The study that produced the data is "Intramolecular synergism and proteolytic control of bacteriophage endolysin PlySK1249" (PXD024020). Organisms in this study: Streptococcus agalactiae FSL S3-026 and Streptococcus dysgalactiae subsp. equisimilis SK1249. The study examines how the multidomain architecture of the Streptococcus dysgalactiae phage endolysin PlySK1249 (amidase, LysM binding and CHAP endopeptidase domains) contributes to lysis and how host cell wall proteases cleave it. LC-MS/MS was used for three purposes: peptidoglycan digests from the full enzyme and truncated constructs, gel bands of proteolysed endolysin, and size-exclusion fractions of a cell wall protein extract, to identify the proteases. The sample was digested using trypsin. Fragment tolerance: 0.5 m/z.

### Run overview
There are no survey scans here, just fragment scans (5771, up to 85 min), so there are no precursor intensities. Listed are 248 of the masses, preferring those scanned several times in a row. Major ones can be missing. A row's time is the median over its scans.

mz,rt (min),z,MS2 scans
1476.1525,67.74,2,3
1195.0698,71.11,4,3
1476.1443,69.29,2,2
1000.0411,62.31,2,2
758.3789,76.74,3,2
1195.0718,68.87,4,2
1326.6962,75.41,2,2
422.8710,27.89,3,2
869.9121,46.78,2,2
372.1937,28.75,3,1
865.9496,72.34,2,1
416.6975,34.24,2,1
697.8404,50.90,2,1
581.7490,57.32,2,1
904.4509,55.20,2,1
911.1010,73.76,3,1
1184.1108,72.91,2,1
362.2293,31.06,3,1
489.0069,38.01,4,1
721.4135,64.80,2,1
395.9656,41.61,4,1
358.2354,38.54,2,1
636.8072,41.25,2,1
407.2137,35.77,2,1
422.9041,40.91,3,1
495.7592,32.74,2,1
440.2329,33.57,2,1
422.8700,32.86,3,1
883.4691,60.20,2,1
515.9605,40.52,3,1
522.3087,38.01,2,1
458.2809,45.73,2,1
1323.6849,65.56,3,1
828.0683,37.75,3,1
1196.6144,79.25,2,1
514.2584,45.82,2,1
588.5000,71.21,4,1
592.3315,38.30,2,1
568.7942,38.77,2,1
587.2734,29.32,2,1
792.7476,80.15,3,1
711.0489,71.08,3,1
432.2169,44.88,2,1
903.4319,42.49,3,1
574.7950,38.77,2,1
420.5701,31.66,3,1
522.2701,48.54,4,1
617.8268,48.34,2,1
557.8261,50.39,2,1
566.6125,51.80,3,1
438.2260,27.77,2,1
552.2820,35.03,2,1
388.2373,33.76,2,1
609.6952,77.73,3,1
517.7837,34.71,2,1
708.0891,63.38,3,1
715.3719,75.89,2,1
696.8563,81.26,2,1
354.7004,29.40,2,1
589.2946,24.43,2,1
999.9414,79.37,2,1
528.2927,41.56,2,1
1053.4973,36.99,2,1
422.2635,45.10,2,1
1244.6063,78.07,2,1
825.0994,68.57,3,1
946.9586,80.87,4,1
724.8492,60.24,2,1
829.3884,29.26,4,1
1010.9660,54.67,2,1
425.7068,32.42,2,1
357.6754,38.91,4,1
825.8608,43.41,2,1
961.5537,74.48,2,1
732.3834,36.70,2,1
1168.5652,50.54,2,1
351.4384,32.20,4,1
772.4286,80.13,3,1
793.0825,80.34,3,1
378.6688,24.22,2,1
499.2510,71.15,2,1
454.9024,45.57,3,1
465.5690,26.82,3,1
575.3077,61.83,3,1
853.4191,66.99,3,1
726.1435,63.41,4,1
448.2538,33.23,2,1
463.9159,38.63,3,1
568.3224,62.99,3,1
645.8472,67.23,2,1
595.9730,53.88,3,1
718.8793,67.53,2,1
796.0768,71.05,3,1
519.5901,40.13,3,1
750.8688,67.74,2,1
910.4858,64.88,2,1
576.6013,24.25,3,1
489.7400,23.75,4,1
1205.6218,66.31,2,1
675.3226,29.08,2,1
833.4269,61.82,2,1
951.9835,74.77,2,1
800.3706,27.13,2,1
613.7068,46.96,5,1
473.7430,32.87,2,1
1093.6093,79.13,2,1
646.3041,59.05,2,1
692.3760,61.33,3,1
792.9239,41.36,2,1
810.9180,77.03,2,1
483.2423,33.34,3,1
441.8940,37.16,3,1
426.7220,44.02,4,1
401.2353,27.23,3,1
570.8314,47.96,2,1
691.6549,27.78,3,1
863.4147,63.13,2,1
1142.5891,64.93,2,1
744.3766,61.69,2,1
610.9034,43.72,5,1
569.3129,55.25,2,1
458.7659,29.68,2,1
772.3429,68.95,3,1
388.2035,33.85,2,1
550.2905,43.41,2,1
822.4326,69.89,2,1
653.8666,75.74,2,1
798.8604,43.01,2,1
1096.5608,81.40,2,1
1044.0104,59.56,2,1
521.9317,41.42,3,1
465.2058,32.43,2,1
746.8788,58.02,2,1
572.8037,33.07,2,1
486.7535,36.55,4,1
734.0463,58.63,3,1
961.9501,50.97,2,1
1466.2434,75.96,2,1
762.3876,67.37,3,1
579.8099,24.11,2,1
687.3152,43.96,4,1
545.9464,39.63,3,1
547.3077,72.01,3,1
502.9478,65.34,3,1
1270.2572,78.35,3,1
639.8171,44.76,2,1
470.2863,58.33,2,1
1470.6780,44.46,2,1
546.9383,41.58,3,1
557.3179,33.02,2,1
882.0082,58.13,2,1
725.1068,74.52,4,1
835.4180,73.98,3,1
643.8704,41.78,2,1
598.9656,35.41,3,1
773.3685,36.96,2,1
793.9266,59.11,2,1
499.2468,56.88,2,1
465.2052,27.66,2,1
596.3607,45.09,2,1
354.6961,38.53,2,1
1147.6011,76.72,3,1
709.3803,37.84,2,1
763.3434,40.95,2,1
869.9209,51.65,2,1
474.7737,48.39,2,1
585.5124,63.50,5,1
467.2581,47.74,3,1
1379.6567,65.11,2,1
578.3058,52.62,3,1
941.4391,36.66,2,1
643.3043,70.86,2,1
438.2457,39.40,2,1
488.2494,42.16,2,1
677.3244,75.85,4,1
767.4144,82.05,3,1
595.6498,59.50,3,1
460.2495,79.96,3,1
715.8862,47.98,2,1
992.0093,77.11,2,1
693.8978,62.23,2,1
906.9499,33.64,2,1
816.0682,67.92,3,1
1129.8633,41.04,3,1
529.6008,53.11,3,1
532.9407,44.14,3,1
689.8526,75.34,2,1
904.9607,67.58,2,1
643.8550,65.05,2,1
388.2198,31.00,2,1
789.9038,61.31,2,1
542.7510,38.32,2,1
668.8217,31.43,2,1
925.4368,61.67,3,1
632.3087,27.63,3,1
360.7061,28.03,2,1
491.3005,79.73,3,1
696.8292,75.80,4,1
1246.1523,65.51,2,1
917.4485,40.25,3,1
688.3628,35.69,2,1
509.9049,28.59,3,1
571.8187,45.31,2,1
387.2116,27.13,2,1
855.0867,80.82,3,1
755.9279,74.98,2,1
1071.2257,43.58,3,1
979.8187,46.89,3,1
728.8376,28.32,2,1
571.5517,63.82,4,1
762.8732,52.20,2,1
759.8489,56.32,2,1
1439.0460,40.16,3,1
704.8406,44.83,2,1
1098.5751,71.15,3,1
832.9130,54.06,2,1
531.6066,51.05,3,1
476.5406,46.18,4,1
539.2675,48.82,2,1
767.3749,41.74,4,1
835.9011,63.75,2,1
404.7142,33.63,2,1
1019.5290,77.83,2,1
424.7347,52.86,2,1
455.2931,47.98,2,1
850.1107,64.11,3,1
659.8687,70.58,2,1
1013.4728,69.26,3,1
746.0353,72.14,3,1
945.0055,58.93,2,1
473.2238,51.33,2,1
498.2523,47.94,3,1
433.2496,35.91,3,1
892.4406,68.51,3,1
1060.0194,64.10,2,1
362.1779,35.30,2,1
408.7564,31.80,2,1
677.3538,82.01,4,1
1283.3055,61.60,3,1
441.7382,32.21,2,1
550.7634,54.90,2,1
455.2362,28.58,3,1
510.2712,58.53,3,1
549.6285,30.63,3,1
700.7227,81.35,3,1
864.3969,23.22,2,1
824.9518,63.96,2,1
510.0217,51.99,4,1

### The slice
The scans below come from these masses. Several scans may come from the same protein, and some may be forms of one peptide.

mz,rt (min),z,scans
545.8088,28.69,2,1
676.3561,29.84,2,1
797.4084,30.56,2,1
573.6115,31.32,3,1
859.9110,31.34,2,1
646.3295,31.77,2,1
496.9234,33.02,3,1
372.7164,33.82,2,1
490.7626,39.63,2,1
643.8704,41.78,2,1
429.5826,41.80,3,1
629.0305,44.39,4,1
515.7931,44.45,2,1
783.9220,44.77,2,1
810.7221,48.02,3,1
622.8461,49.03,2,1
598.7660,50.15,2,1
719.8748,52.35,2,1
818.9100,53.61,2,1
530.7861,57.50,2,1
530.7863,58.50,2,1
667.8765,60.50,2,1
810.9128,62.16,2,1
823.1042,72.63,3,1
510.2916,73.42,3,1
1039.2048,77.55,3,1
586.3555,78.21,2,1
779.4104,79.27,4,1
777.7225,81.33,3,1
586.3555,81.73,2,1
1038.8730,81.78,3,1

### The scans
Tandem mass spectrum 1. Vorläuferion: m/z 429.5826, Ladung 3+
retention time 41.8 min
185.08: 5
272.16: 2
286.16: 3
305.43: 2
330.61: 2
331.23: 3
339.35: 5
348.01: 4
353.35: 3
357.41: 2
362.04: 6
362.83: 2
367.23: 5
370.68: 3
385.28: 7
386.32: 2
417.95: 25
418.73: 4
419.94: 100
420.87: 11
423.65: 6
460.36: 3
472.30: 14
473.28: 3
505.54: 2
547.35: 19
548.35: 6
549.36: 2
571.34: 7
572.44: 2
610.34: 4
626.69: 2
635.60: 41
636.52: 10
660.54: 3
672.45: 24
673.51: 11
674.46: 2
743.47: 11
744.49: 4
Explained peaks: 331.23 = y3 +ALK, 460.36 = y4 +E, 547.35 = y5 +S, 660.54 = y6 +L, 330.61 = y6++, 370.68 = b6++, 548.35 = y5 isotope
Interpretation: QKIQELSEALK (90%)
Protein: Type VII secretion system accessory factor EsaA (NCTC8184_01688, A0AAW3HUA0)

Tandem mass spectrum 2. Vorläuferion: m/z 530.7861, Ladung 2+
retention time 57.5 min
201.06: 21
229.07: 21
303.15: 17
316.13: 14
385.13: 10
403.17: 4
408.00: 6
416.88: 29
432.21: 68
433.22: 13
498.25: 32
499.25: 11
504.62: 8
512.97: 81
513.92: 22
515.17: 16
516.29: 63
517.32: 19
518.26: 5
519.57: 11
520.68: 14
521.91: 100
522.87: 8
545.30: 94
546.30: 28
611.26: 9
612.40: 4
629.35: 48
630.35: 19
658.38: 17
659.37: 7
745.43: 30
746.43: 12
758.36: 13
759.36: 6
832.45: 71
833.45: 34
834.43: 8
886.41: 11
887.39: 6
Explained peaks: 303.15 = y2 +QR, 432.21 = y3 +E, 545.30 = y4 +I, 658.38 = y5 +L, 745.43 = y6 +S, 832.45 = y7 +S, 416.88 = y7++, 229.07 = b2 +DL, 316.13 = b3 +S, 403.17 = b4 +S, 516.29 = b5 +L, 629.35 = b6 +I, 758.36 = b7 +E, 886.41 = b8 +Q, 385.13 = b4-H2O, 498.25 = b5-H2O, 611.26 = b6-H2O, 201.06 = a2, 521.91 = prec-H2O++, 433.22 = y3 isotope, 499.25 = b5-H2O isotope, 517.32 = b5 isotope, 546.30 = y4 isotope, 612.40 = b6-H2O isotope, 630.35 = b6 isotope, 659.37 = y5 isotope, 746.43 = y6 isotope, 759.36 = b7 isotope, 833.45 = y7 isotope, 887.39 = b8 isotope
Interpretation: DLSSLIEQR (99%)
Protein: Type VII secretion system accessory factor EsaA (NCTC8184_01688, A0AAW3HUA0)

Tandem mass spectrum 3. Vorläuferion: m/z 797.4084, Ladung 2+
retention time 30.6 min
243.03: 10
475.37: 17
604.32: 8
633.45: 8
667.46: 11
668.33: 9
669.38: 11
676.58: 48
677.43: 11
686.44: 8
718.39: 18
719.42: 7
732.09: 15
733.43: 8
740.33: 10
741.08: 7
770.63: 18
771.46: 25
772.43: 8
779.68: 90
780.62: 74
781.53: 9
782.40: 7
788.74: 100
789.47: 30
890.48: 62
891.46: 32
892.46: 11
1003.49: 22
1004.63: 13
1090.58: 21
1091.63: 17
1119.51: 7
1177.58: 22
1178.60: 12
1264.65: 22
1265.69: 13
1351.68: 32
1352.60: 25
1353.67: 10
Explained peaks: 475.37 = y4, 604.32 = y5 +E, 718.39 = y6 +N, 789.47 = y7 +A, 890.48 = y8 +T, 1003.49 = y9 +I, 1090.58 = y10 +S, 1177.58 = y11 +S, 1264.65 = y12 +S, 1351.68 = y13 +S, 676.58 = y13++, 740.33 = y14++ +Q, 243.03 = b2 +NQ, 1119.51 = b11, 771.46 = y7-H2O, 667.46 = y13-H2O++, 788.74 = prec-H2O++, 719.42 = y6 isotope, 891.46 = y8 isotope, 1004.63 = y9 isotope, 1091.63 = y10 isotope, 1178.60 = y11 isotope, 1265.69 = y12 isotope, 1352.60 = y13 isotope
Interpretation: NQSSSSITANESLKK (99%)
Protein: Type VII secretion system accessory factor EsaA (NCTC8184_01688, A0AAW3HUA0)

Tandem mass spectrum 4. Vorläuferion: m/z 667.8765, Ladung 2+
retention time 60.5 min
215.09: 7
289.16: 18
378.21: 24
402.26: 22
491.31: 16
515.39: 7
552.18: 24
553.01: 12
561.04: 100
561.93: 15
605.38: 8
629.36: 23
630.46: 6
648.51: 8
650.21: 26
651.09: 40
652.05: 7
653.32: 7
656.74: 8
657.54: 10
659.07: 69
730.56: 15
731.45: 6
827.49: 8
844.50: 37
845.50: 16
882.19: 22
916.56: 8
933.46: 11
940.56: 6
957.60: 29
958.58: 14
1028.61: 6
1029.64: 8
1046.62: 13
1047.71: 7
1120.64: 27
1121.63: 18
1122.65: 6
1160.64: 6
Explained peaks: 289.16 = y2 +NR, 402.26 = y3 +L, 515.39 = y4 +L, 629.36 = y5 +N, 730.56 = y6 +T, 844.50 = y7 +N, 957.60 = y8 +L, 1120.64 = y9 +Y, 561.04 = y9++, 215.09 = b2 +TL, 378.21 = b3 +Y, 491.31 = b4 +L, 605.38 = b5 +N, 933.46 = b8 +TNL, 1046.62 = b9 +L, 1160.64 = b10 +N, 827.49 = y7-NH3, 940.56 = y8-NH3, 916.56 = b8-NH3, 1028.61 = b9-H2O, 1029.64 = b9-NH3, 659.07 = prec-H2O++, 630.46 = y5 isotope, 731.45 = y6 isotope, 845.50 = y7 isotope, 958.58 = y8 isotope, 1047.71 = b9 isotope, 1121.63 = y9 isotope
Interpretation: TLYLNTNLLNR (99%)
Protein: Type VII secretion system accessory factor EsaA (NCTC8184_01688, A0AAW3HUA0)

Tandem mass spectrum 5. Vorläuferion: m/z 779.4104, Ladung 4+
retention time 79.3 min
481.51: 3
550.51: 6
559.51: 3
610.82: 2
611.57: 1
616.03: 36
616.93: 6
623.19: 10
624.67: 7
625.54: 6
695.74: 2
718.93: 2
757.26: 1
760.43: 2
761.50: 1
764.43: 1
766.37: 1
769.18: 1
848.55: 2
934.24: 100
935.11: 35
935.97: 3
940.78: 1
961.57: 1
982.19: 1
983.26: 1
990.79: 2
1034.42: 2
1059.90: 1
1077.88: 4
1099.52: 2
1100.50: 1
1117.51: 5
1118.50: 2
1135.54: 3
Explained peaks: 934.24 = y16++, 623.19 = y16+++, 1077.88 = y19++ +SSI, 1135.54 = b11, 1117.51 = b11-H2O
Interpretation: VADFTNSLISSIPSLNLSELHLTQEEEK (60%)
Protein: Type VII secretion system accessory factor EsaA (NCTC8184_01688, A0AAW3HUA0), if the peptide is right

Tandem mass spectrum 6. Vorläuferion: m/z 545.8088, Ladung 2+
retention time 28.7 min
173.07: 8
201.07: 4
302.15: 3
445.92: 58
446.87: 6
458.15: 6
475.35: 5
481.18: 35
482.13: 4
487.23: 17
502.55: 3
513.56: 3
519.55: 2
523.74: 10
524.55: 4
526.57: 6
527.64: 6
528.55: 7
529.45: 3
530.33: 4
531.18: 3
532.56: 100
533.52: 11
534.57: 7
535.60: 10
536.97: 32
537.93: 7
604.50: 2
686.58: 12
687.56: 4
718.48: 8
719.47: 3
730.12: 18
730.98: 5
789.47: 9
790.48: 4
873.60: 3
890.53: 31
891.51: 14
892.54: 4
Against scan 3, the neutral mass is about 503.20 Da lighter. Shared peaks include scan 3's y4, y5, y6, y7 and y8.
Explained peaks: 475.35 = y4, 604.50 = y5 +E, 718.48 = y6 +N, 789.47 = y7 +A, 890.53 = y8 +T, 445.92 = y8++, 201.07 = b2 +SI, 302.15 = b3 +T, 487.23 = b5 +AN, 173.07 = a2, 536.97 = prec-H2O++, 719.47 = y6 isotope, 790.48 = y7 isotope, 891.51 = y8 isotope
Interpretation: SITANESLKK (99%)
Protein: Type VII secretion system accessory factor EsaA (NCTC8184_01688, A0AAW3HUA0)

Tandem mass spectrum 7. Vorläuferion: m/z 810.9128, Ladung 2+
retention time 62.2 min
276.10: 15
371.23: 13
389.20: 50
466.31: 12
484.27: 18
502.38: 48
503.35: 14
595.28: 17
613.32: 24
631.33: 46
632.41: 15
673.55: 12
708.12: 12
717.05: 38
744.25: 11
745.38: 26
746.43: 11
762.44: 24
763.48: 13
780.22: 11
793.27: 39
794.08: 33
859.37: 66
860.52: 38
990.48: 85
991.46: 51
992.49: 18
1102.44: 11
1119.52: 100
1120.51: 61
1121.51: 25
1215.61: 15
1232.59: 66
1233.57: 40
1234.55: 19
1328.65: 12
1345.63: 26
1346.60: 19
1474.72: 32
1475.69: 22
Explained peaks: 745.38 = y6, 859.37 = y7 +N, 990.48 = y8 +M, 1119.52 = y9 +E, 1232.59 = y10 +L, 673.55 = y11++ +L, 717.05 = y12++ +S, 762.44 = b7, 1474.72 = b13, 1102.44 = b10-NH3, 276.10 = y2 or b3, 371.23 = b4-H2O or y3-H2O, 389.20 = y3 or b4, 484.27 = b5-H2O or y4-H2O, 502.38 = y4 or b5, 613.32 = b6-H2O or y5-H2O, 631.33 = y5 or b6, 1215.61 = y10-NH3 or b11-NH3, 1328.65 = b12-NH3 or y11-NH3, 1345.63 = b12 or y11, 746.43 = y6 isotope, 763.48 = b7 isotope, 860.52 = y7 isotope, 991.46 = y8 isotope, 1120.51 = y9 isotope, 1233.57 = y10 isotope, 1475.69 = b13 isotope
Interpretation: STSLLEMNNELLEK (99%)
Protein: Type VII secretion system accessory factor EsaA (NCTC8184_01688, A0AAW3HUA0)

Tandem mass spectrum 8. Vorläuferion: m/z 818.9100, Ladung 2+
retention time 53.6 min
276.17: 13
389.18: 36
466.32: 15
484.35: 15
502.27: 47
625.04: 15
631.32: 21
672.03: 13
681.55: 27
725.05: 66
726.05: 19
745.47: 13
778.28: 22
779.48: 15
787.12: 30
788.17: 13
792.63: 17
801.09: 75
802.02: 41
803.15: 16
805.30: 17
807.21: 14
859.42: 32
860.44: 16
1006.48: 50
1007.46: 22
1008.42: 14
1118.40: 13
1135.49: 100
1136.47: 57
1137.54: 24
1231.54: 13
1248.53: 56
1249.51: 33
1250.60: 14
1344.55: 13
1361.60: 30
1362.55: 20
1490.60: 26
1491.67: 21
Against scan 7, this peptide measures about 15.99 Da heavier. Shared peaks include that scan's y6 and y7. Moved by the same mass: scan 7's b7 to 778.28, b13 to 1490.60, y8 to 1006.48, y9 to 1135.49, y10 to 1248.53.
Explained peaks: 745.47 = y6, 859.42 = y7 +N, 1006.48 = y8 +M(ox), 1135.49 = y9 +E, 1248.53 = y10 +L, 625.04 = y10++, 681.55 = y11++ +L, 725.05 = y12++ +S, 778.28 = b7, 1490.60 = b13, 1118.40 = b10-NH3, 1344.55 = b12-NH3, 276.17 = y2 or b3, 389.18 = y3 or b4, 484.35 = y4-H2O or b5-H2O, 502.27 = y4 or b5, 631.32 = b6 or y5, 1231.54 = b11-NH3 or y10-NH3, 1361.60 = y11 or b12, 860.44 = y7 isotope, 1007.46 = y8 isotope, 1136.47 = y9 isotope, 1249.51 = y10 isotope, 1491.67 = b13 isotope
Interpretation: STSLLEM(ox)NNELLEK (99%)
Protein: Type VII secretion system accessory factor EsaA (NCTC8184_01688, A0AAW3HUA0)

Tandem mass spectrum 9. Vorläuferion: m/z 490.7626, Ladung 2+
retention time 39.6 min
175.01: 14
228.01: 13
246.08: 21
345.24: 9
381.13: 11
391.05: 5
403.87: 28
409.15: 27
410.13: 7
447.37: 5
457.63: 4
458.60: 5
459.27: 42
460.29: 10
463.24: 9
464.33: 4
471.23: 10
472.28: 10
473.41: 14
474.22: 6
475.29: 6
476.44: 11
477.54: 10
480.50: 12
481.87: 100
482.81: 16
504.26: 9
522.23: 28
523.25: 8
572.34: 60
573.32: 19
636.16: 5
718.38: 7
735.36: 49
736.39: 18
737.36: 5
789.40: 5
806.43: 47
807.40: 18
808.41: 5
Explained peaks: 345.24 = y3 +VAR, 459.27 = y4 +N, 572.34 = y5 +L, 735.36 = y6 +Y, 806.43 = y7 +A, 403.87 = y7++, 447.37 = y8++ +S, 409.15 = b4, 522.23 = b5 +L, 636.16 = b6 +N, 228.01 = b3-H2O, 391.05 = b4-H2O, 504.26 = b5-H2O, 381.13 = a4, 175.01 = b2 or y1, 246.08 = b3 or y2, 481.87 = prec-H2O++, 410.13 = b4 isotope, 460.29 = y4 isotope, 523.25 = b5 isotope, 573.32 = y5 isotope, 736.39 = y6 isotope, 807.40 = y7 isotope
Interpretation: SSAYLNVAR (99%)
Protein: Type VII secretion system accessory factor EsaA (NCTC8184_01688, A0AAW3HUA0)

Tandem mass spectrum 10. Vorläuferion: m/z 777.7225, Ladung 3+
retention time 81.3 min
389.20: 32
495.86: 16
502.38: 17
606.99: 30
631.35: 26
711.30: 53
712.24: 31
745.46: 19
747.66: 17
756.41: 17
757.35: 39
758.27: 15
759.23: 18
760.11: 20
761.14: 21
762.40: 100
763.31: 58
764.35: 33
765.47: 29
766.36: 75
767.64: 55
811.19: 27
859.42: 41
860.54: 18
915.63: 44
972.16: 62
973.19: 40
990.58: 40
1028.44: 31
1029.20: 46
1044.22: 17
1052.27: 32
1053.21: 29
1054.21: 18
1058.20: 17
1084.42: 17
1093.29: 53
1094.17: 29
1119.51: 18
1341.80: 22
Compared with scan 7, the neutral mass is about 710.33 Da heavier. The peaks in common include scan 7's y6, y7, y8 and y9.
Explained peaks: 389.20 = y3 +LEK, 502.38 = y4 +L, 631.35 = y5 +E, 745.46 = y6 +N, 859.42 = y7 +N, 990.58 = y8 +M, 495.86 = y8++, 1119.51 = y9 +E, 767.64 = y13++, 811.19 = y14++ +S, 711.30 = b6, 606.99 = b11++, 915.63 = b16++, 972.16 = b17++ +L, 1028.44 = b18++ +L, 1093.29 = b19++ +E, 712.24 = b6 isotope, 860.54 = y7 isotope
Interpretation: ISYEAFSTSLLEMNNELLEK (90%)
Protein: Type VII secretion system accessory factor EsaA (NCTC8184_01688, A0AAW3HUA0)

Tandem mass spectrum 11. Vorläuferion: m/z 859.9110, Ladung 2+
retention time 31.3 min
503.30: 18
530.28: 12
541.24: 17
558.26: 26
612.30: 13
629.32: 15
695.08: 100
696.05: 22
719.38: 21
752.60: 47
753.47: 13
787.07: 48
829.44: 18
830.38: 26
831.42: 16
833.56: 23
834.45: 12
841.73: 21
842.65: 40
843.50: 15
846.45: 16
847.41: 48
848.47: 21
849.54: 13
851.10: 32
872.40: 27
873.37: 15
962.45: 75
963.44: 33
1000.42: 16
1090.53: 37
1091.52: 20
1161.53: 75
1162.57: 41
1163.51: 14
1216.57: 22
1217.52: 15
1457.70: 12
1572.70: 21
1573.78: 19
Explained peaks: 503.30 = y4, 719.38 = y6 +SE, 847.41 = y7 +Q, 962.45 = y8 +D, 1090.53 = y9 +K, 1161.53 = y10 +A, 695.08 = y12++ +NI, 752.60 = y13++ +D, 558.26 = b5, 629.32 = b6 +A, 872.40 = b8 +KD, 1000.42 = b9 +Q, 1216.57 = b11 +SE, 1457.70 = b13 +QL, 1572.70 = b14 +D, 787.07 = b14++, 829.44 = y7-H2O, 830.38 = y7-NH3, 541.24 = b5-NH3, 612.30 = b6-NH3, 530.28 = a5, 851.10 = prec-H2O++, 831.42 = y7-NH3 isotope, 848.47 = y7 isotope, 873.37 = b8 isotope, 963.44 = y8 isotope, 1091.52 = y9 isotope, 1162.57 = y10 isotope, 1217.52 = b11 isotope, 1573.78 = b14 isotope
Interpretation: SQDNIAKDQSEQLDK (99%)
Protein: Type VII secretion system accessory factor EsaA (NCTC8184_01688, A0AAW3HUA0)

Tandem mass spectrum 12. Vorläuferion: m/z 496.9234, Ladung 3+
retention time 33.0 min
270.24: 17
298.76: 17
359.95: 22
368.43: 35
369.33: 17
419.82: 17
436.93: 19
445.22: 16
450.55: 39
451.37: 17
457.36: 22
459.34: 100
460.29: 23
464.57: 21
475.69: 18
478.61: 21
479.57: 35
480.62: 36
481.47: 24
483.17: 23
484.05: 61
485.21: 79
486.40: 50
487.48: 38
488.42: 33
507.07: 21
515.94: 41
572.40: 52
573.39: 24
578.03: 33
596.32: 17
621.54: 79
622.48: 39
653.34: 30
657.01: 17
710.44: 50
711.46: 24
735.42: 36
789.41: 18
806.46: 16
Compared with scan 9, this peptide measures about 508.24 Da heavier. Shared peaks include that scan's y4, y5, y6 and y7.
Explained peaks: 459.34 = y4, 572.40 = y5 +L, 735.42 = y6 +Y, 368.43 = y6++, 806.46 = y7 +A, 596.32 = b5, 298.76 = b5++, 515.94 = b9++, 460.29 = y4 isotope, 573.39 = y5 isotope
Interpretation: HKENSSAYLNVAR (99%)
Protein: Type VII secretion system accessory factor EsaA (NCTC8184_01688, A0AAW3HUA0)

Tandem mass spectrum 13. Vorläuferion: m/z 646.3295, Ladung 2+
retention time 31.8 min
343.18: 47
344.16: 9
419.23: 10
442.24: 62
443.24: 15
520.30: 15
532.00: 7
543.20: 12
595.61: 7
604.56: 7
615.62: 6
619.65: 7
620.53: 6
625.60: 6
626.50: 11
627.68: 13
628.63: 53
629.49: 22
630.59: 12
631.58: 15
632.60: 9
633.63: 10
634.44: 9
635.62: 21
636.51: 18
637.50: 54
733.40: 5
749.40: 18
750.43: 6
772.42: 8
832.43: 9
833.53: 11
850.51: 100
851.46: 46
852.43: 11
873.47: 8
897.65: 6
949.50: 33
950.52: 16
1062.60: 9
Explained peaks: 419.23 = y4, 520.30 = y5 +T, 749.40 = y7 +TQ, 850.51 = y8 +T, 949.50 = y9 +V, 1062.60 = y10 +L, 532.00 = y10++, 343.18 = b3 +NDL, 442.24 = b4 +V, 543.20 = b5 +T, 772.42 = b7 +TQ, 873.47 = b8 +T, 832.43 = y8-H2O, 637.50 = prec-H2O++, 443.24 = b4 isotope, 750.43 = y7 isotope, 851.46 = y8 isotope, 950.52 = y9 isotope
Interpretation: NDLVTTQTNTGK (99%)
Protein: Type VII secretion system accessory factor EsaA (NCTC8184_01688, A0AAW3HUA0)

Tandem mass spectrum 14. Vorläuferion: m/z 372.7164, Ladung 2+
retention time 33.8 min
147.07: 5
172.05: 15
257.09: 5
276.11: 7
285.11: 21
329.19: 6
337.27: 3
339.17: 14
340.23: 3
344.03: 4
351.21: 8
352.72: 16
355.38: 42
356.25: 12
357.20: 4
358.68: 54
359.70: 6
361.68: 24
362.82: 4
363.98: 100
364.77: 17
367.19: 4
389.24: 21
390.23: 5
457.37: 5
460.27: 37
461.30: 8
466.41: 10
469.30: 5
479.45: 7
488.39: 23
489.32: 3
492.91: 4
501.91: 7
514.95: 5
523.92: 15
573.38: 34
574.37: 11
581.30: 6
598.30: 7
Explained peaks: 147.07 = y1 +K, 276.11 = y2 +E, 389.24 = y3 +L, 460.27 = y4 +A, 573.38 = y5 +L, 172.05 = b2 +GN, 285.11 = b3 +L, 469.30 = b5 +AL, 598.30 = b6 +E, 339.17 = b4-NH3, 581.30 = b6-NH3, 257.09 = a3, 363.98 = prec-H2O++, 390.23 = y3 isotope, 461.30 = y4 isotope, 574.37 = y5 isotope
Interpretation: GNLALEK (99%)
Protein: Type VII secretion system accessory factor EsaA (NCTC8184_01688, A0AAW3HUA0)

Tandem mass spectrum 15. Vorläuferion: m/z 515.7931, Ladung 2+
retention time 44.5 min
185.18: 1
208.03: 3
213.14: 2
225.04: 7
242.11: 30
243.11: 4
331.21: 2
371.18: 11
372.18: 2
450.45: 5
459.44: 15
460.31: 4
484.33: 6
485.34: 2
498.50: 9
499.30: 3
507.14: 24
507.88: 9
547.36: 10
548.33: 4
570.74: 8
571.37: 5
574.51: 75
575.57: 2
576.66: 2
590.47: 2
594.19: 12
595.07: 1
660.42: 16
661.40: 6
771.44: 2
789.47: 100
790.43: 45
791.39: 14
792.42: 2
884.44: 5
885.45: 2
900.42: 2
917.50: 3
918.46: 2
Against scan 1, the neutral mass is about 256.15 Da lighter. The peaks in common include scan 1's y3, y5 and y6.
Explained peaks: 331.21 = y3 +ALK, 547.36 = y5 +SE, 660.42 = y6 +L, 789.47 = y7 +E, 917.50 = y8 +Q, 459.44 = y8++, 242.11 = b2 +IQ, 371.18 = b3 +E, 484.33 = b4 +L, 571.37 = b5 +S, 884.44 = b8 +EAL, 450.45 = y8-H2O++, 225.04 = b2-NH3, 507.14 = prec-H2O++, 372.18 = b3 isotope, 485.34 = b4 isotope, 548.33 = y5 isotope, 661.40 = y6 isotope, 790.43 = y7 isotope, 885.45 = b8 isotope, 918.46 = y8 isotope
Interpretation: IQELSEALK (99%)
Protein: Type VII secretion system accessory factor EsaA (NCTC8184_01688, A0AAW3HUA0)

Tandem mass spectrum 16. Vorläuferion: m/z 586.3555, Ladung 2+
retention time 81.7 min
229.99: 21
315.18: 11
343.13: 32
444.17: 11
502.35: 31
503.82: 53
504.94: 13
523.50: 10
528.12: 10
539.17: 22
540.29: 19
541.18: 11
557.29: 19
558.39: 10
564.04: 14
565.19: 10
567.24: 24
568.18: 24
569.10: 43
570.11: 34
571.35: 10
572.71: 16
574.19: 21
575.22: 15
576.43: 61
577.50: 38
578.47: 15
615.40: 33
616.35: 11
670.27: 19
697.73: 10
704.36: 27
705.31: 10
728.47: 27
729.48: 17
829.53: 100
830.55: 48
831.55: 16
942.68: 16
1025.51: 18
Explained peaks: 502.35 = y4, 615.40 = y5 +L, 728.47 = y6 +L, 829.53 = y7 +T, 942.68 = y8 +I, 229.99 = b2 +DN, 343.13 = b3 +I, 444.17 = b4 +T, 557.29 = b5 +L, 670.27 = b6 +L, 1025.51 = b9 +ELL, 539.17 = b5-H2O, 315.18 = a3, 616.35 = y5 isotope, 729.48 = y6 isotope, 830.55 = y7 isotope
Interpretation: DNITLLELLK (90%)
Protein: Type VII secretion system accessory factor EsaA (NCTC8184_01688, A0AAW3HUA0)

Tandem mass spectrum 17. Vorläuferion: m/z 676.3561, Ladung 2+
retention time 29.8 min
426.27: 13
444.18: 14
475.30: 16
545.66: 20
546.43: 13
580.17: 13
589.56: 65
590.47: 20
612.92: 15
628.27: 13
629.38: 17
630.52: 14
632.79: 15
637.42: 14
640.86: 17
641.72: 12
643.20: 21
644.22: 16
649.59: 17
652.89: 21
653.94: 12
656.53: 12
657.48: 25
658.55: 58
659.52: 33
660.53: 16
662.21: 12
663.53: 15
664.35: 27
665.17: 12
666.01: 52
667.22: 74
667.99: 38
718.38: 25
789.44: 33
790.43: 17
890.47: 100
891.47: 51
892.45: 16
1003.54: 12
Compared with scan 3, this peptide measures about 242.10 Da lighter. Shared peaks include scan 3's y4, y6, y7, y8 and y9.
Explained peaks: 475.30 = y4, 718.38 = y6 +NE, 789.44 = y7 +A, 890.47 = y8 +T, 1003.54 = y9 +I, 589.56 = y11++ +SS, 632.79 = y12++ +S, 444.18 = b5-H2O, 667.22 = prec-H2O++, 790.43 = y7 isotope, 891.47 = y8 isotope
Interpretation: SSSSITANESLKK (99%)
Protein: Type VII secretion system accessory factor EsaA (NCTC8184_01688, A0AAW3HUA0)

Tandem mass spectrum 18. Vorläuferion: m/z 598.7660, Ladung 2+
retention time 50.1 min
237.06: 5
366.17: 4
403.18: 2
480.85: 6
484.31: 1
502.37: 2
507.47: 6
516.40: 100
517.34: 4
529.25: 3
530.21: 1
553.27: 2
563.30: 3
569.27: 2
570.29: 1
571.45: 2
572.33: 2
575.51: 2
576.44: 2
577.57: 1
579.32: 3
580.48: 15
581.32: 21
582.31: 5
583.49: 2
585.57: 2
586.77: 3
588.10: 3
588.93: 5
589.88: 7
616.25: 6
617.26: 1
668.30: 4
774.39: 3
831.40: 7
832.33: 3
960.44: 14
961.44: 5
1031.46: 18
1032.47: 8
Explained peaks: 237.06 = y2 +AF, 366.17 = y3 +E, 529.25 = y4 +Y, 616.25 = y5 +S, 581.32 = b5, 668.30 = b6 +S, 831.40 = b7 +Y, 960.44 = b8 +E, 1031.46 = b9 +A, 516.40 = b9++, 563.30 = b5-H2O, 589.88 = prec-H2O++, 530.21 = y4 isotope, 582.31 = b5 isotope, 617.26 = y5 isotope, 832.33 = b7 isotope, 961.44 = b8 isotope, 1032.47 = b9 isotope
Interpretation: HQDSISYEAF (99%)
Protein: Type VII secretion system accessory factor EsaA (NCTC8184_01688, A0AAW3HUA0)

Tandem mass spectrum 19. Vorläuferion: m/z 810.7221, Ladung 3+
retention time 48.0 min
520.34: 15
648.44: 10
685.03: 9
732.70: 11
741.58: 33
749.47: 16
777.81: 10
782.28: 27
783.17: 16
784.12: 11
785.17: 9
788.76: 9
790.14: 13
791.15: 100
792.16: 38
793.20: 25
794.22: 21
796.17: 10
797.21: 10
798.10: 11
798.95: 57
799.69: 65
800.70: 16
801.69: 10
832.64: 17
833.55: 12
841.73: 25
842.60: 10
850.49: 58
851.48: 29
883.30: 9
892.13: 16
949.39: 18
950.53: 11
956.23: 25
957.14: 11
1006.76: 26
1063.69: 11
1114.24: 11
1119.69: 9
Relative to scan 13, this peptide measures about 1138.50 Da heavier. The peaks in common include scan 13's y5, y7, y8 and y9.
Explained peaks: 520.34 = y5, 648.44 = y6 +Q, 749.47 = y7 +T, 850.49 = y8 +T, 949.39 = y9 +V, 685.03 = b12++, 741.58 = b13++ +L, 791.15 = b14++ +V, 892.13 = b16++ +TT, 956.23 = b17++ +Q, 1006.76 = b18++ +T, 1063.69 = b19++ +N, 1114.24 = b20++ +T, 841.73 = b15++ or y15-H2O++, 851.48 = y8 isotope, 950.53 = y9 isotope
Interpretation: KSLEASDNM(ox)FNDLVTTQTNTGK (90%)
Protein: Type VII secretion system accessory factor EsaA (NCTC8184_01688, A0AAW3HUA0)

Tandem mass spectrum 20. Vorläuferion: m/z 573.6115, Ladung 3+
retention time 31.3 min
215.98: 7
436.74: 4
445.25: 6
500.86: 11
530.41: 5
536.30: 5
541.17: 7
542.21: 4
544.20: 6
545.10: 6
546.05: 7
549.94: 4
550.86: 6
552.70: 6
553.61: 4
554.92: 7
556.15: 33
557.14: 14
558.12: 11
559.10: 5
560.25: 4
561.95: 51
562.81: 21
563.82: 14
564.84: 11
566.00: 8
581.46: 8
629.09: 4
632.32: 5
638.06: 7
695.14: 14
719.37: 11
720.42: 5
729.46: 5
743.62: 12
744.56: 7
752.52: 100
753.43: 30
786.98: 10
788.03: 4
Same neutral mass as scan 11, at another charge and at about the same time. The peaks in common include that scan's b14++, y6, y12++ and y13++.
Explained peaks: 632.32 = y5, 719.37 = y6 +S, 581.46 = y10++, 638.06 = y11++ +I, 695.14 = y12++ +N, 752.52 = y13++ +D, 215.98 = b2 +SQ, 445.25 = b4 +DN, 436.74 = b8++, 500.86 = b9++ +Q, 544.20 = b10++ +S, 729.46 = b13++ +EQL, 786.98 = b14++ +D, 541.17 = b5-NH3, 743.62 = y13-H2O++ or y13-NH3++, 720.42 = y6 isotope
Interpretation: SQDNIAKDQSEQLDK (99%)
Protein: Type VII secretion system accessory factor EsaA (NCTC8184_01688, A0AAW3HUA0)

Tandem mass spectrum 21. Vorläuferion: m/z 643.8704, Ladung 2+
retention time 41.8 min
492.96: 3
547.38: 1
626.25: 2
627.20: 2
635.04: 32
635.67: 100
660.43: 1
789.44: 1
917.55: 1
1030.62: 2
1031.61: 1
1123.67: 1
Against scan 15, the neutral mass is about 256.15 Da heavier. The peaks in common include scan 15's y5, y6, y7 and y8.
Explained peaks: 547.38 = y5, 660.43 = y6 +L, 789.44 = y7 +E, 917.55 = y8 +Q, 1030.62 = y9 +I, 1123.67 = b10-NH3, 635.04 = prec-H2O++, 1031.61 = y9 isotope
Interpretation: QKIQELSEALK (99%)
Protein: Type VII secretion system accessory factor EsaA (NCTC8184_01688, A0AAW3HUA0)

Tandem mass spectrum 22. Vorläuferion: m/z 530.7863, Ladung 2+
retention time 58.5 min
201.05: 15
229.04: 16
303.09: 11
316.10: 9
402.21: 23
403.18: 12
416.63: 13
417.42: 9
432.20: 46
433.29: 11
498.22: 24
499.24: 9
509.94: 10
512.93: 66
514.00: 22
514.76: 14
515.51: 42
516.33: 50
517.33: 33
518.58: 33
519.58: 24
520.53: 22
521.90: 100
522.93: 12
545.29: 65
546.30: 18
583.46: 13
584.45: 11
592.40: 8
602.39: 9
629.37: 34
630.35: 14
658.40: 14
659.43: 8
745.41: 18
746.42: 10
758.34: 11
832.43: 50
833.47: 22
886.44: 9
Same precursor as scan 2. The peaks in common include that scan's b8, y2, y3, y4, y5, y6, y7 and y7++.
Explained peaks: 303.09 = y2 +QR, 432.20 = y3 +E, 545.29 = y4 +I, 658.40 = y5 +L, 745.41 = y6 +S, 832.43 = y7 +S, 416.63 = y7++, 229.04 = b2 +DL, 316.10 = b3 +S, 516.33 = b5 +SL, 629.37 = b6 +I, 758.34 = b7 +E, 886.44 = b8 +Q, 498.22 = b5-H2O, 201.05 = a2, 521.90 = prec-H2O++, 433.29 = y3 isotope, 499.24 = b5-H2O isotope, 546.30 = y4 isotope, 630.35 = b6 isotope, 659.43 = y5 isotope, 746.42 = y6 isotope, 833.47 = y7 isotope
Interpretation: DLSSLIEQR (99%)
Protein: Type VII secretion system accessory factor EsaA (NCTC8184_01688, A0AAW3HUA0)

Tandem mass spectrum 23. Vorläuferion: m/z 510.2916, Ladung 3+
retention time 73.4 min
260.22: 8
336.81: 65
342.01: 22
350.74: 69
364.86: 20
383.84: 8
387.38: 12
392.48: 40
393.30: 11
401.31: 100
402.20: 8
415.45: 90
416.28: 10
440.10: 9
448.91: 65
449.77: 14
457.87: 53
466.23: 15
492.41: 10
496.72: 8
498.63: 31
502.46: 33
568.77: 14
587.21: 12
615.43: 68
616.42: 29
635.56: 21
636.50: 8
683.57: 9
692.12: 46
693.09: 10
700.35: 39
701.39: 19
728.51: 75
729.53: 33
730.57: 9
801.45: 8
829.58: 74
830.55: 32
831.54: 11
Explained peaks: 260.22 = y2 +LK, 502.46 = y4 +EL, 615.43 = y5 +L, 728.51 = y6 +L, 364.86 = y6++, 829.58 = y7 +T, 415.45 = y7++, 587.21 = b5, 700.35 = b6 +I, 350.74 = b6++, 801.45 = b7 +T, 401.31 = b7++, 457.87 = b8++ +L, 635.56 = b11++ +LEL, 692.12 = b12++ +L, 448.91 = b8-H2O++, 616.42 = y5 isotope, 701.39 = b6 isotope, 729.53 = y6 isotope, 830.55 = y7 isotope
Interpretation: NN(deam)KDNITLLELLK (45%); else NNKDN(deam)ITLLELLK (25%); else N(deam)NKDNITLLELLK (25%)
The peaks do not settle the modification site.
Protein: Type VII secretion system accessory factor EsaA (NCTC8184_01688, A0AAW3HUA0)

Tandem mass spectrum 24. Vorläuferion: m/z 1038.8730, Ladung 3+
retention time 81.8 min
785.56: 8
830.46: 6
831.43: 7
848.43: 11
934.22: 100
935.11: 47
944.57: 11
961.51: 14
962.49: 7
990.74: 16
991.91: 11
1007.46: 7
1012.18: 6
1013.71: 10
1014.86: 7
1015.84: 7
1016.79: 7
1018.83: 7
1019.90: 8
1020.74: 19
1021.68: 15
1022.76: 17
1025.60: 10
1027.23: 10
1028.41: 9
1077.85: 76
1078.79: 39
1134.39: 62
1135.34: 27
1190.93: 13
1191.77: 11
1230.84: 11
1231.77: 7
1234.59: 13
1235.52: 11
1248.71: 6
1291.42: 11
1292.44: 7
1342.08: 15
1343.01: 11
Explained peaks: 1013.71 = y8, 785.56 = y13++, 934.22 = y16++ +PSL, 990.74 = y17++ +I, 1077.85 = y19++ +SS, 1134.39 = y20++ +I, 1190.93 = y21++ +L, 1234.59 = y22++ +S, 1342.08 = y24++ +TN, 848.43 = b8, 961.51 = b9 +I, 1248.71 = b12 +SSI, 831.43 = b8-NH3, 944.57 = b9-NH3, 1291.42 = y23++ or b24++, 962.49 = b9 isotope, 1014.86 = y8 isotope
Interpretation: VADFTNSLISSIPSLNLSELHLTQEEEK (90%)
Protein: Type VII secretion system accessory factor EsaA (NCTC8184_01688, A0AAW3HUA0)

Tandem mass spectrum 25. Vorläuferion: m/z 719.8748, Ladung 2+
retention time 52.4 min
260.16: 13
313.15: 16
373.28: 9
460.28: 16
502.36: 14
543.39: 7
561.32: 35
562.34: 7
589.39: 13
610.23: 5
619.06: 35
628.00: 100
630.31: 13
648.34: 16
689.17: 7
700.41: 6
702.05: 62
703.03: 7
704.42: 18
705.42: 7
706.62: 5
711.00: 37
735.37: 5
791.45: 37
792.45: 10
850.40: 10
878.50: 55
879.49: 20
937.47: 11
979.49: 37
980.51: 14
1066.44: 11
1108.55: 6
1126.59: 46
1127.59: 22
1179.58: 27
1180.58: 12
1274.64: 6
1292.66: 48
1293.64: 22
Explained peaks: 260.16 = y2 +IK, 373.28 = y3 +I, 502.36 = y4 +E, 589.39 = y5 +S, 704.42 = y6 +D, 791.45 = y7 +S, 878.50 = y8 +S, 979.49 = y9 +T, 1126.59 = y10 +F, 628.00 = y11++ +Q, 313.15 = b3 +AIQ, 460.28 = b4 +F, 561.32 = b5 +T, 648.34 = b6 +S, 735.37 = b7 +S, 850.40 = b8 +D, 937.47 = b9 +S, 1066.44 = b10 +E, 1179.58 = b11 +I, 1292.66 = b12 +I, 1108.55 = y10-H2O, 619.06 = y11-H2O++, 543.39 = b5-H2O, 630.31 = b6-H2O, 1274.64 = b12-H2O, 711.00 = prec-H2O++, 562.34 = b5 isotope, 705.42 = y6 isotope, 792.45 = y7 isotope, 879.49 = y8 isotope, 980.51 = y9 isotope, 1127.59 = y10 isotope, 1180.58 = b11 isotope, 1293.64 = b12 isotope
Interpretation: AIQFTSSDSEIIK (99%)
Protein: Type VII secretion system accessory factor EsaA (NCTC8184_01688, A0AAW3HUA0)

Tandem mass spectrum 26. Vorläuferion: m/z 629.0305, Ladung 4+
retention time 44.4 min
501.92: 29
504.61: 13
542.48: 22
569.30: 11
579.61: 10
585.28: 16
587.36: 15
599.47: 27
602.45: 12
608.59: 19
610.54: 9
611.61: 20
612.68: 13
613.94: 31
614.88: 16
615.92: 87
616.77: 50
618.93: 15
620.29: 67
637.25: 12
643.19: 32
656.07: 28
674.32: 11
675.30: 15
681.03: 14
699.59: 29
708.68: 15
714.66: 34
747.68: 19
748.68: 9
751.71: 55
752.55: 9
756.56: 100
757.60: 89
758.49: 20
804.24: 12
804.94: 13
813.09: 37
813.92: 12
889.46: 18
Explained peaks: 656.07 = y11++, 699.59 = y12++ +S, 756.56 = y13++ +N, 813.09 = y14++ +L, 613.94 = y16+++ +SQ, 643.19 = y17+++ +S, 714.66 = y19+++ +TL, 587.36 = b5, 674.32 = b6 +S, 889.46 = b8 +SQ, 602.45 = b11++ +LNS, 569.30 = b5-H2O
Interpretation: DQETLSSQLNSIM(ox)GDDNNHNHK (98%)
Protein: Type VII secretion system accessory factor EsaA (NCTC8184_01688, A0AAW3HUA0)

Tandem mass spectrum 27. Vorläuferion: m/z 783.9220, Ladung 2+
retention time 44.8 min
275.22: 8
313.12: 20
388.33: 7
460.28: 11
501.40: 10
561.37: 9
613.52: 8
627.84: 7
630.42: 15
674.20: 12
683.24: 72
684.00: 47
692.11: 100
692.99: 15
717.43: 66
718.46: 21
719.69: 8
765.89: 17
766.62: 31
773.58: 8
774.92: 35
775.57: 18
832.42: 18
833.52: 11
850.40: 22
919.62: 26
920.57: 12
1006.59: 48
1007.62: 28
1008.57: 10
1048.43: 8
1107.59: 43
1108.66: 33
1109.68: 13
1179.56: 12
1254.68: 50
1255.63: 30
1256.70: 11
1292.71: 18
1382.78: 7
Compared with scan 25, the neutral mass is about 128.09 Da heavier. Recurring here: scan 25's b3, b4, b5, b8, b11 and b12. Shifted by that mass: that scan's y2 to 388.33 (y3 here), y3 to 501.40 (y4 here), y4 to 630.42 (y5 here), y5 to 717.43 (y6 here), y7 to 919.62 (y8 here).
Explained peaks: 275.22 = y2 +KK, 388.33 = y3 +I, 501.40 = y4 +I, 630.42 = y5 +E, 717.43 = y6 +S, 919.62 = y8 +SD, 1006.59 = y9 +S, 1107.59 = y10 +T, 1254.68 = y11 +F, 627.84 = y11++, 1382.78 = y12 +Q, 692.11 = y12++, 313.12 = b3 +AIQ, 460.28 = b4 +F, 561.37 = b5 +T, 850.40 = b8 +SSD, 1179.56 = b11 +SEI, 1292.71 = b12 +I, 613.52 = y5-NH3, 1048.43 = b10-H2O, 832.42 = y7 or b8-H2O, 774.92 = prec-H2O++, 718.46 = y6 isotope, 920.57 = y8 isotope, 1007.62 = y9 isotope, 1108.66 = y10 isotope, 1255.63 = y11 isotope
Interpretation: AIQFTSSDSEIIKK (99%)
Protein: Type VII secretion system accessory factor EsaA (NCTC8184_01688, A0AAW3HUA0)

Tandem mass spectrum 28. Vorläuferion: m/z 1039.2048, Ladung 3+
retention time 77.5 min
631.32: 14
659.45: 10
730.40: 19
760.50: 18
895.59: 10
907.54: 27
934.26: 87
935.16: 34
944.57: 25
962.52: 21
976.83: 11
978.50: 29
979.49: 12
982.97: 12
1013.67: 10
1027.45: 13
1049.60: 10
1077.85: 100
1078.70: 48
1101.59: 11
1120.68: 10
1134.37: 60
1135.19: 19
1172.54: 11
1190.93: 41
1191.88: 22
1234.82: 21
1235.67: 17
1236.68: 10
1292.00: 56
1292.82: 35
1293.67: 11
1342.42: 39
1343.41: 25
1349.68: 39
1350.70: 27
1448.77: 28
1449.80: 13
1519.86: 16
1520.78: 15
Explained peaks: 1013.67 = y8, 934.26 = y16++, 1077.85 = y19++ +SSI, 1134.37 = y20++ +I, 1190.93 = y21++ +L, 631.32 = b6-NH3, 944.57 = b9-NH3
Interpretation: VADFTNSLISSIPSLNLSELHLTQEEEK selected as M+1 (25%); else VADFTNSLISSIPSLN(deam)LSELHLTQEEEK (20%); else VADFTN(deam)SLISSIPSLNLSELHLTQEEEK (20%)
Protein: Type VII secretion system accessory factor EsaA (NCTC8184_01688, A0AAW3HUA0), if the peptide is right

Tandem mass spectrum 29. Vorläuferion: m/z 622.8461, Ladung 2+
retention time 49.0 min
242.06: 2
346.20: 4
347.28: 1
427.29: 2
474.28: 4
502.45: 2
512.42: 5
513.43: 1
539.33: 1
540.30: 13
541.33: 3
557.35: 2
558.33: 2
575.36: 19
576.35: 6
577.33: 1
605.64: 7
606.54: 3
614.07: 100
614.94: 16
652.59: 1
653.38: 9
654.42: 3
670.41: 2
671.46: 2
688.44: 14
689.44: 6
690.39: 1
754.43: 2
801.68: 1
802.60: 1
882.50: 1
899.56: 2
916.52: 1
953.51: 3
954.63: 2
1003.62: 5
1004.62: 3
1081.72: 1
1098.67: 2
Explained peaks: 346.20 = y3 +AQK, 474.28 = y4 +Q, 575.36 = y5 +T, 688.44 = y6 +I, 1003.62 = y9 +SDI, 558.33 = y5-NH3, 427.29 = b4-NH3, 539.33 = b5-H2O, 540.30 = b5-NH3, 653.38 = b6-NH3, 754.43 = b7-NH3, 953.51 = b9-NH3, 614.07 = prec-H2O++, 541.33 = b5-NH3 isotope, 576.35 = y5 isotope, 654.42 = b6-NH3 isotope, 689.44 = y6 isotope, 954.63 = b9-NH3 isotope, 1004.62 = y9 isotope
Interpretation: QLSDIITQAQK (99%)
Protein: Type VII secretion system accessory factor EsaA (NCTC8184_01688, A0AAW3HUA0)

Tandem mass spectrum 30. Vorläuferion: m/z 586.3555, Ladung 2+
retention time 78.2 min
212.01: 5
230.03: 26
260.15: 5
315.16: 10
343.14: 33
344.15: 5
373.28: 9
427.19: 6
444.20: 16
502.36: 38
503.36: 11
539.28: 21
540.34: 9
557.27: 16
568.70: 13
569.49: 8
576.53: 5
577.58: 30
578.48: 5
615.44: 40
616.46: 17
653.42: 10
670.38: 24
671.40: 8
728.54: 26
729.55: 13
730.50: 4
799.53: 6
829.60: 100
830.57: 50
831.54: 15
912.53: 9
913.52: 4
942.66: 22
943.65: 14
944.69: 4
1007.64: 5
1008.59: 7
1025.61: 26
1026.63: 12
Same precursor as scan 16, but 4 min earlier. Shared peaks include that scan's b5, b6, b9, y4, y5, y6, y7 and y8.
Explained peaks: 260.15 = y2 +LK, 373.28 = y3 +L, 502.36 = y4 +E, 615.44 = y5 +L, 728.54 = y6 +L, 829.60 = y7 +T, 942.66 = y8 +I, 230.03 = b2 +DN, 343.14 = b3 +I, 444.20 = b4 +T, 557.27 = b5 +L, 670.38 = b6 +L, 799.53 = b7 +E, 912.53 = b8 +L, 1025.61 = b9 +L, 212.01 = b2-H2O, 427.19 = b4-NH3, 539.28 = b5-H2O, 653.42 = b6-NH3, 1007.64 = b9-H2O, 1008.59 = b9-NH3, 315.16 = a3, 577.58 = prec-H2O++, 503.36 = y4 isotope, 540.34 = b5-H2O isotope, 616.46 = y5 isotope, 671.40 = b6 isotope, 729.55 = y6 isotope, 830.57 = y7 isotope, 913.52 = b8 isotope, 943.65 = y8 isotope, 1026.63 = b9 isotope
Interpretation: DNITLLELLK (90%)
Protein: Type VII secretion system accessory factor EsaA (NCTC8184_01688, A0AAW3HUA0)

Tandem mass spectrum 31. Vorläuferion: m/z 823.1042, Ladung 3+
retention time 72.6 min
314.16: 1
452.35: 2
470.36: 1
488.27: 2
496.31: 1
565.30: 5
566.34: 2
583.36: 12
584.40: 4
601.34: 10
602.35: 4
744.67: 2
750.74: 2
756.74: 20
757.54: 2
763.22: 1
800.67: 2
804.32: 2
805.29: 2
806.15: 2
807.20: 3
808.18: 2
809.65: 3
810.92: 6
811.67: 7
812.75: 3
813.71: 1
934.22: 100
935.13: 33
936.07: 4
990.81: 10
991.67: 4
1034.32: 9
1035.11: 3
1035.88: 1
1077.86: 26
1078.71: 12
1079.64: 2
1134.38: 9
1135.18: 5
Against scan 24, the neutral mass is about 647.31 Da lighter. The peaks in common include that scan's y16++, y17++, y19++ and y20++. Shifted by that mass: scan 24's b12 to 601.34 (b6 here).
Explained peaks: 934.22 = y16++, 990.81 = y17++ +I, 1034.32 = y18++ +S, 1077.86 = y19++ +S, 1134.38 = y20++ +I, 756.74 = y20+++, 601.34 = b6, 583.36 = b6-H2O, 584.40 = b6-H2O isotope, 602.35 = b6 isotope
Interpretation: SLISSIPSLNLSELHLTQEEEK (90%)
Protein: Type VII secretion system accessory factor EsaA (NCTC8184_01688, A0AAW3HUA0)

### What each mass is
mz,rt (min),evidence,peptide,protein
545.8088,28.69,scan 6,SITANESLKK,Type VII secretion system accessory factor EsaA (A0AAW3HUA0)
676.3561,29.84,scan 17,SSSSITANESLKK,Type VII secretion system accessory factor EsaA (A0AAW3HUA0)
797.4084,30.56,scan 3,NQSSSSITANESLKK,Type VII secretion system accessory factor EsaA (A0AAW3HUA0)
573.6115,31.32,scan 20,SQDNIAKDQSEQLDK,Type VII secretion system accessory factor EsaA (A0AAW3HUA0)
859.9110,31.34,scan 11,SQDNIAKDQSEQLDK,Type VII secretion system accessory factor EsaA (A0AAW3HUA0)
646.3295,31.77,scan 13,NDLVTTQTNTGK,Type VII secretion system accessory factor EsaA (A0AAW3HUA0)
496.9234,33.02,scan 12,HKENSSAYLNVAR,Type VII secretion system accessory factor EsaA (A0AAW3HUA0)
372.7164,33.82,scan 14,GNLALEK,Type VII secretion system accessory factor EsaA (A0AAW3HUA0)
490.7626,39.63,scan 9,SSAYLNVAR,Type VII secretion system accessory factor EsaA (A0AAW3HUA0)
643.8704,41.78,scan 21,QKIQELSEALK,Type VII secretion system accessory factor EsaA (A0AAW3HUA0)
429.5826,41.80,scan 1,QKIQELSEALK,Type VII secretion system accessory factor EsaA (A0AAW3HUA0)
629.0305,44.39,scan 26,DQETLSSQLNSIM(ox)GDDNNHNHK,Type VII secretion system accessory factor EsaA (A0AAW3HUA0)
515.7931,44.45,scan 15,IQELSEALK,Type VII secretion system accessory factor EsaA (A0AAW3HUA0)
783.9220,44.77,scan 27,AIQFTSSDSEIIKK,Type VII secretion system accessory factor EsaA (A0AAW3HUA0)
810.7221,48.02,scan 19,KSLEASDNM(ox)FNDLVTTQTNTGK,Type VII secretion system accessory factor EsaA (A0AAW3HUA0)
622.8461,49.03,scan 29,QLSDIITQAQK,Type VII secretion system accessory factor EsaA (A0AAW3HUA0)
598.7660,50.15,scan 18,HQDSISYEAF,Type VII secretion system accessory factor EsaA (A0AAW3HUA0)
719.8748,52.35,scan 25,AIQFTSSDSEIIK,Type VII secretion system accessory factor EsaA (A0AAW3HUA0)
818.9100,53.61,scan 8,STSLLEM(ox)NNELLEK,Type VII secretion system accessory factor EsaA (A0AAW3HUA0)
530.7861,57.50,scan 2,DLSSLIEQR,Type VII secretion system accessory factor EsaA (A0AAW3HUA0)
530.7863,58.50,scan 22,DLSSLIEQR,Type VII secretion system accessory factor EsaA (A0AAW3HUA0)
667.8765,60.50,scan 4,TLYLNTNLLNR,Type VII secretion system accessory factor EsaA (A0AAW3HUA0)
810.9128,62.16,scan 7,STSLLEMNNELLEK,Type VII secretion system accessory factor EsaA (A0AAW3HUA0)
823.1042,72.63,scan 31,SLISSIPSLNLSELHLTQEEEK,Type VII secretion system accessory factor EsaA (A0AAW3HUA0)
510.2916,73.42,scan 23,NN(deam)KDNITLLELLK (site uncertain),Type VII secretion system accessory factor EsaA (A0AAW3HUA0)
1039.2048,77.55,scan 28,VADFTNSLISSIPSLNLSELHLTQEEEK selected as M+1 (only a guess),"Type VII secretion system accessory factor EsaA (A0AAW3HUA0), if the peptide is right"
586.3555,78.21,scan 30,DNITLLELLK,Type VII secretion system accessory factor EsaA (A0AAW3HUA0)
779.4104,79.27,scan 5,VADFTNSLISSIPSLNLSELHLTQEEEK (uncertain),"Type VII secretion system accessory factor EsaA (A0AAW3HUA0), if the peptide is right"
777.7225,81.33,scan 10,ISYEAFSTSLLEMNNELLEK,Type VII secretion system accessory factor EsaA (A0AAW3HUA0)
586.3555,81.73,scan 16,DNITLLELLK,Type VII secretion system accessory factor EsaA (A0AAW3HUA0)
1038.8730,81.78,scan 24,VADFTNSLISSIPSLNLSELHLTQEEEK,Type VII secretion system accessory factor EsaA (A0AAW3HUA0)

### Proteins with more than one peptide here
- Scans 1, 2, 3, 4, 6, 7, 8, 9, 10, 11, 12, 13, 14, 15, 16, 17, 18, 19, 20, 21, 22, 23, 24, 25, 26, 27, 29, 30 and 31: 24 peptides of Type VII secretion system accessory factor EsaA (NCTC8184_01688, A0AAW3HUA0). These scans cover residues 136-142, 212-350, 363-375, 391-432 and 438-448 of its 1003 residues. Scans 5 and 28 may belong here too.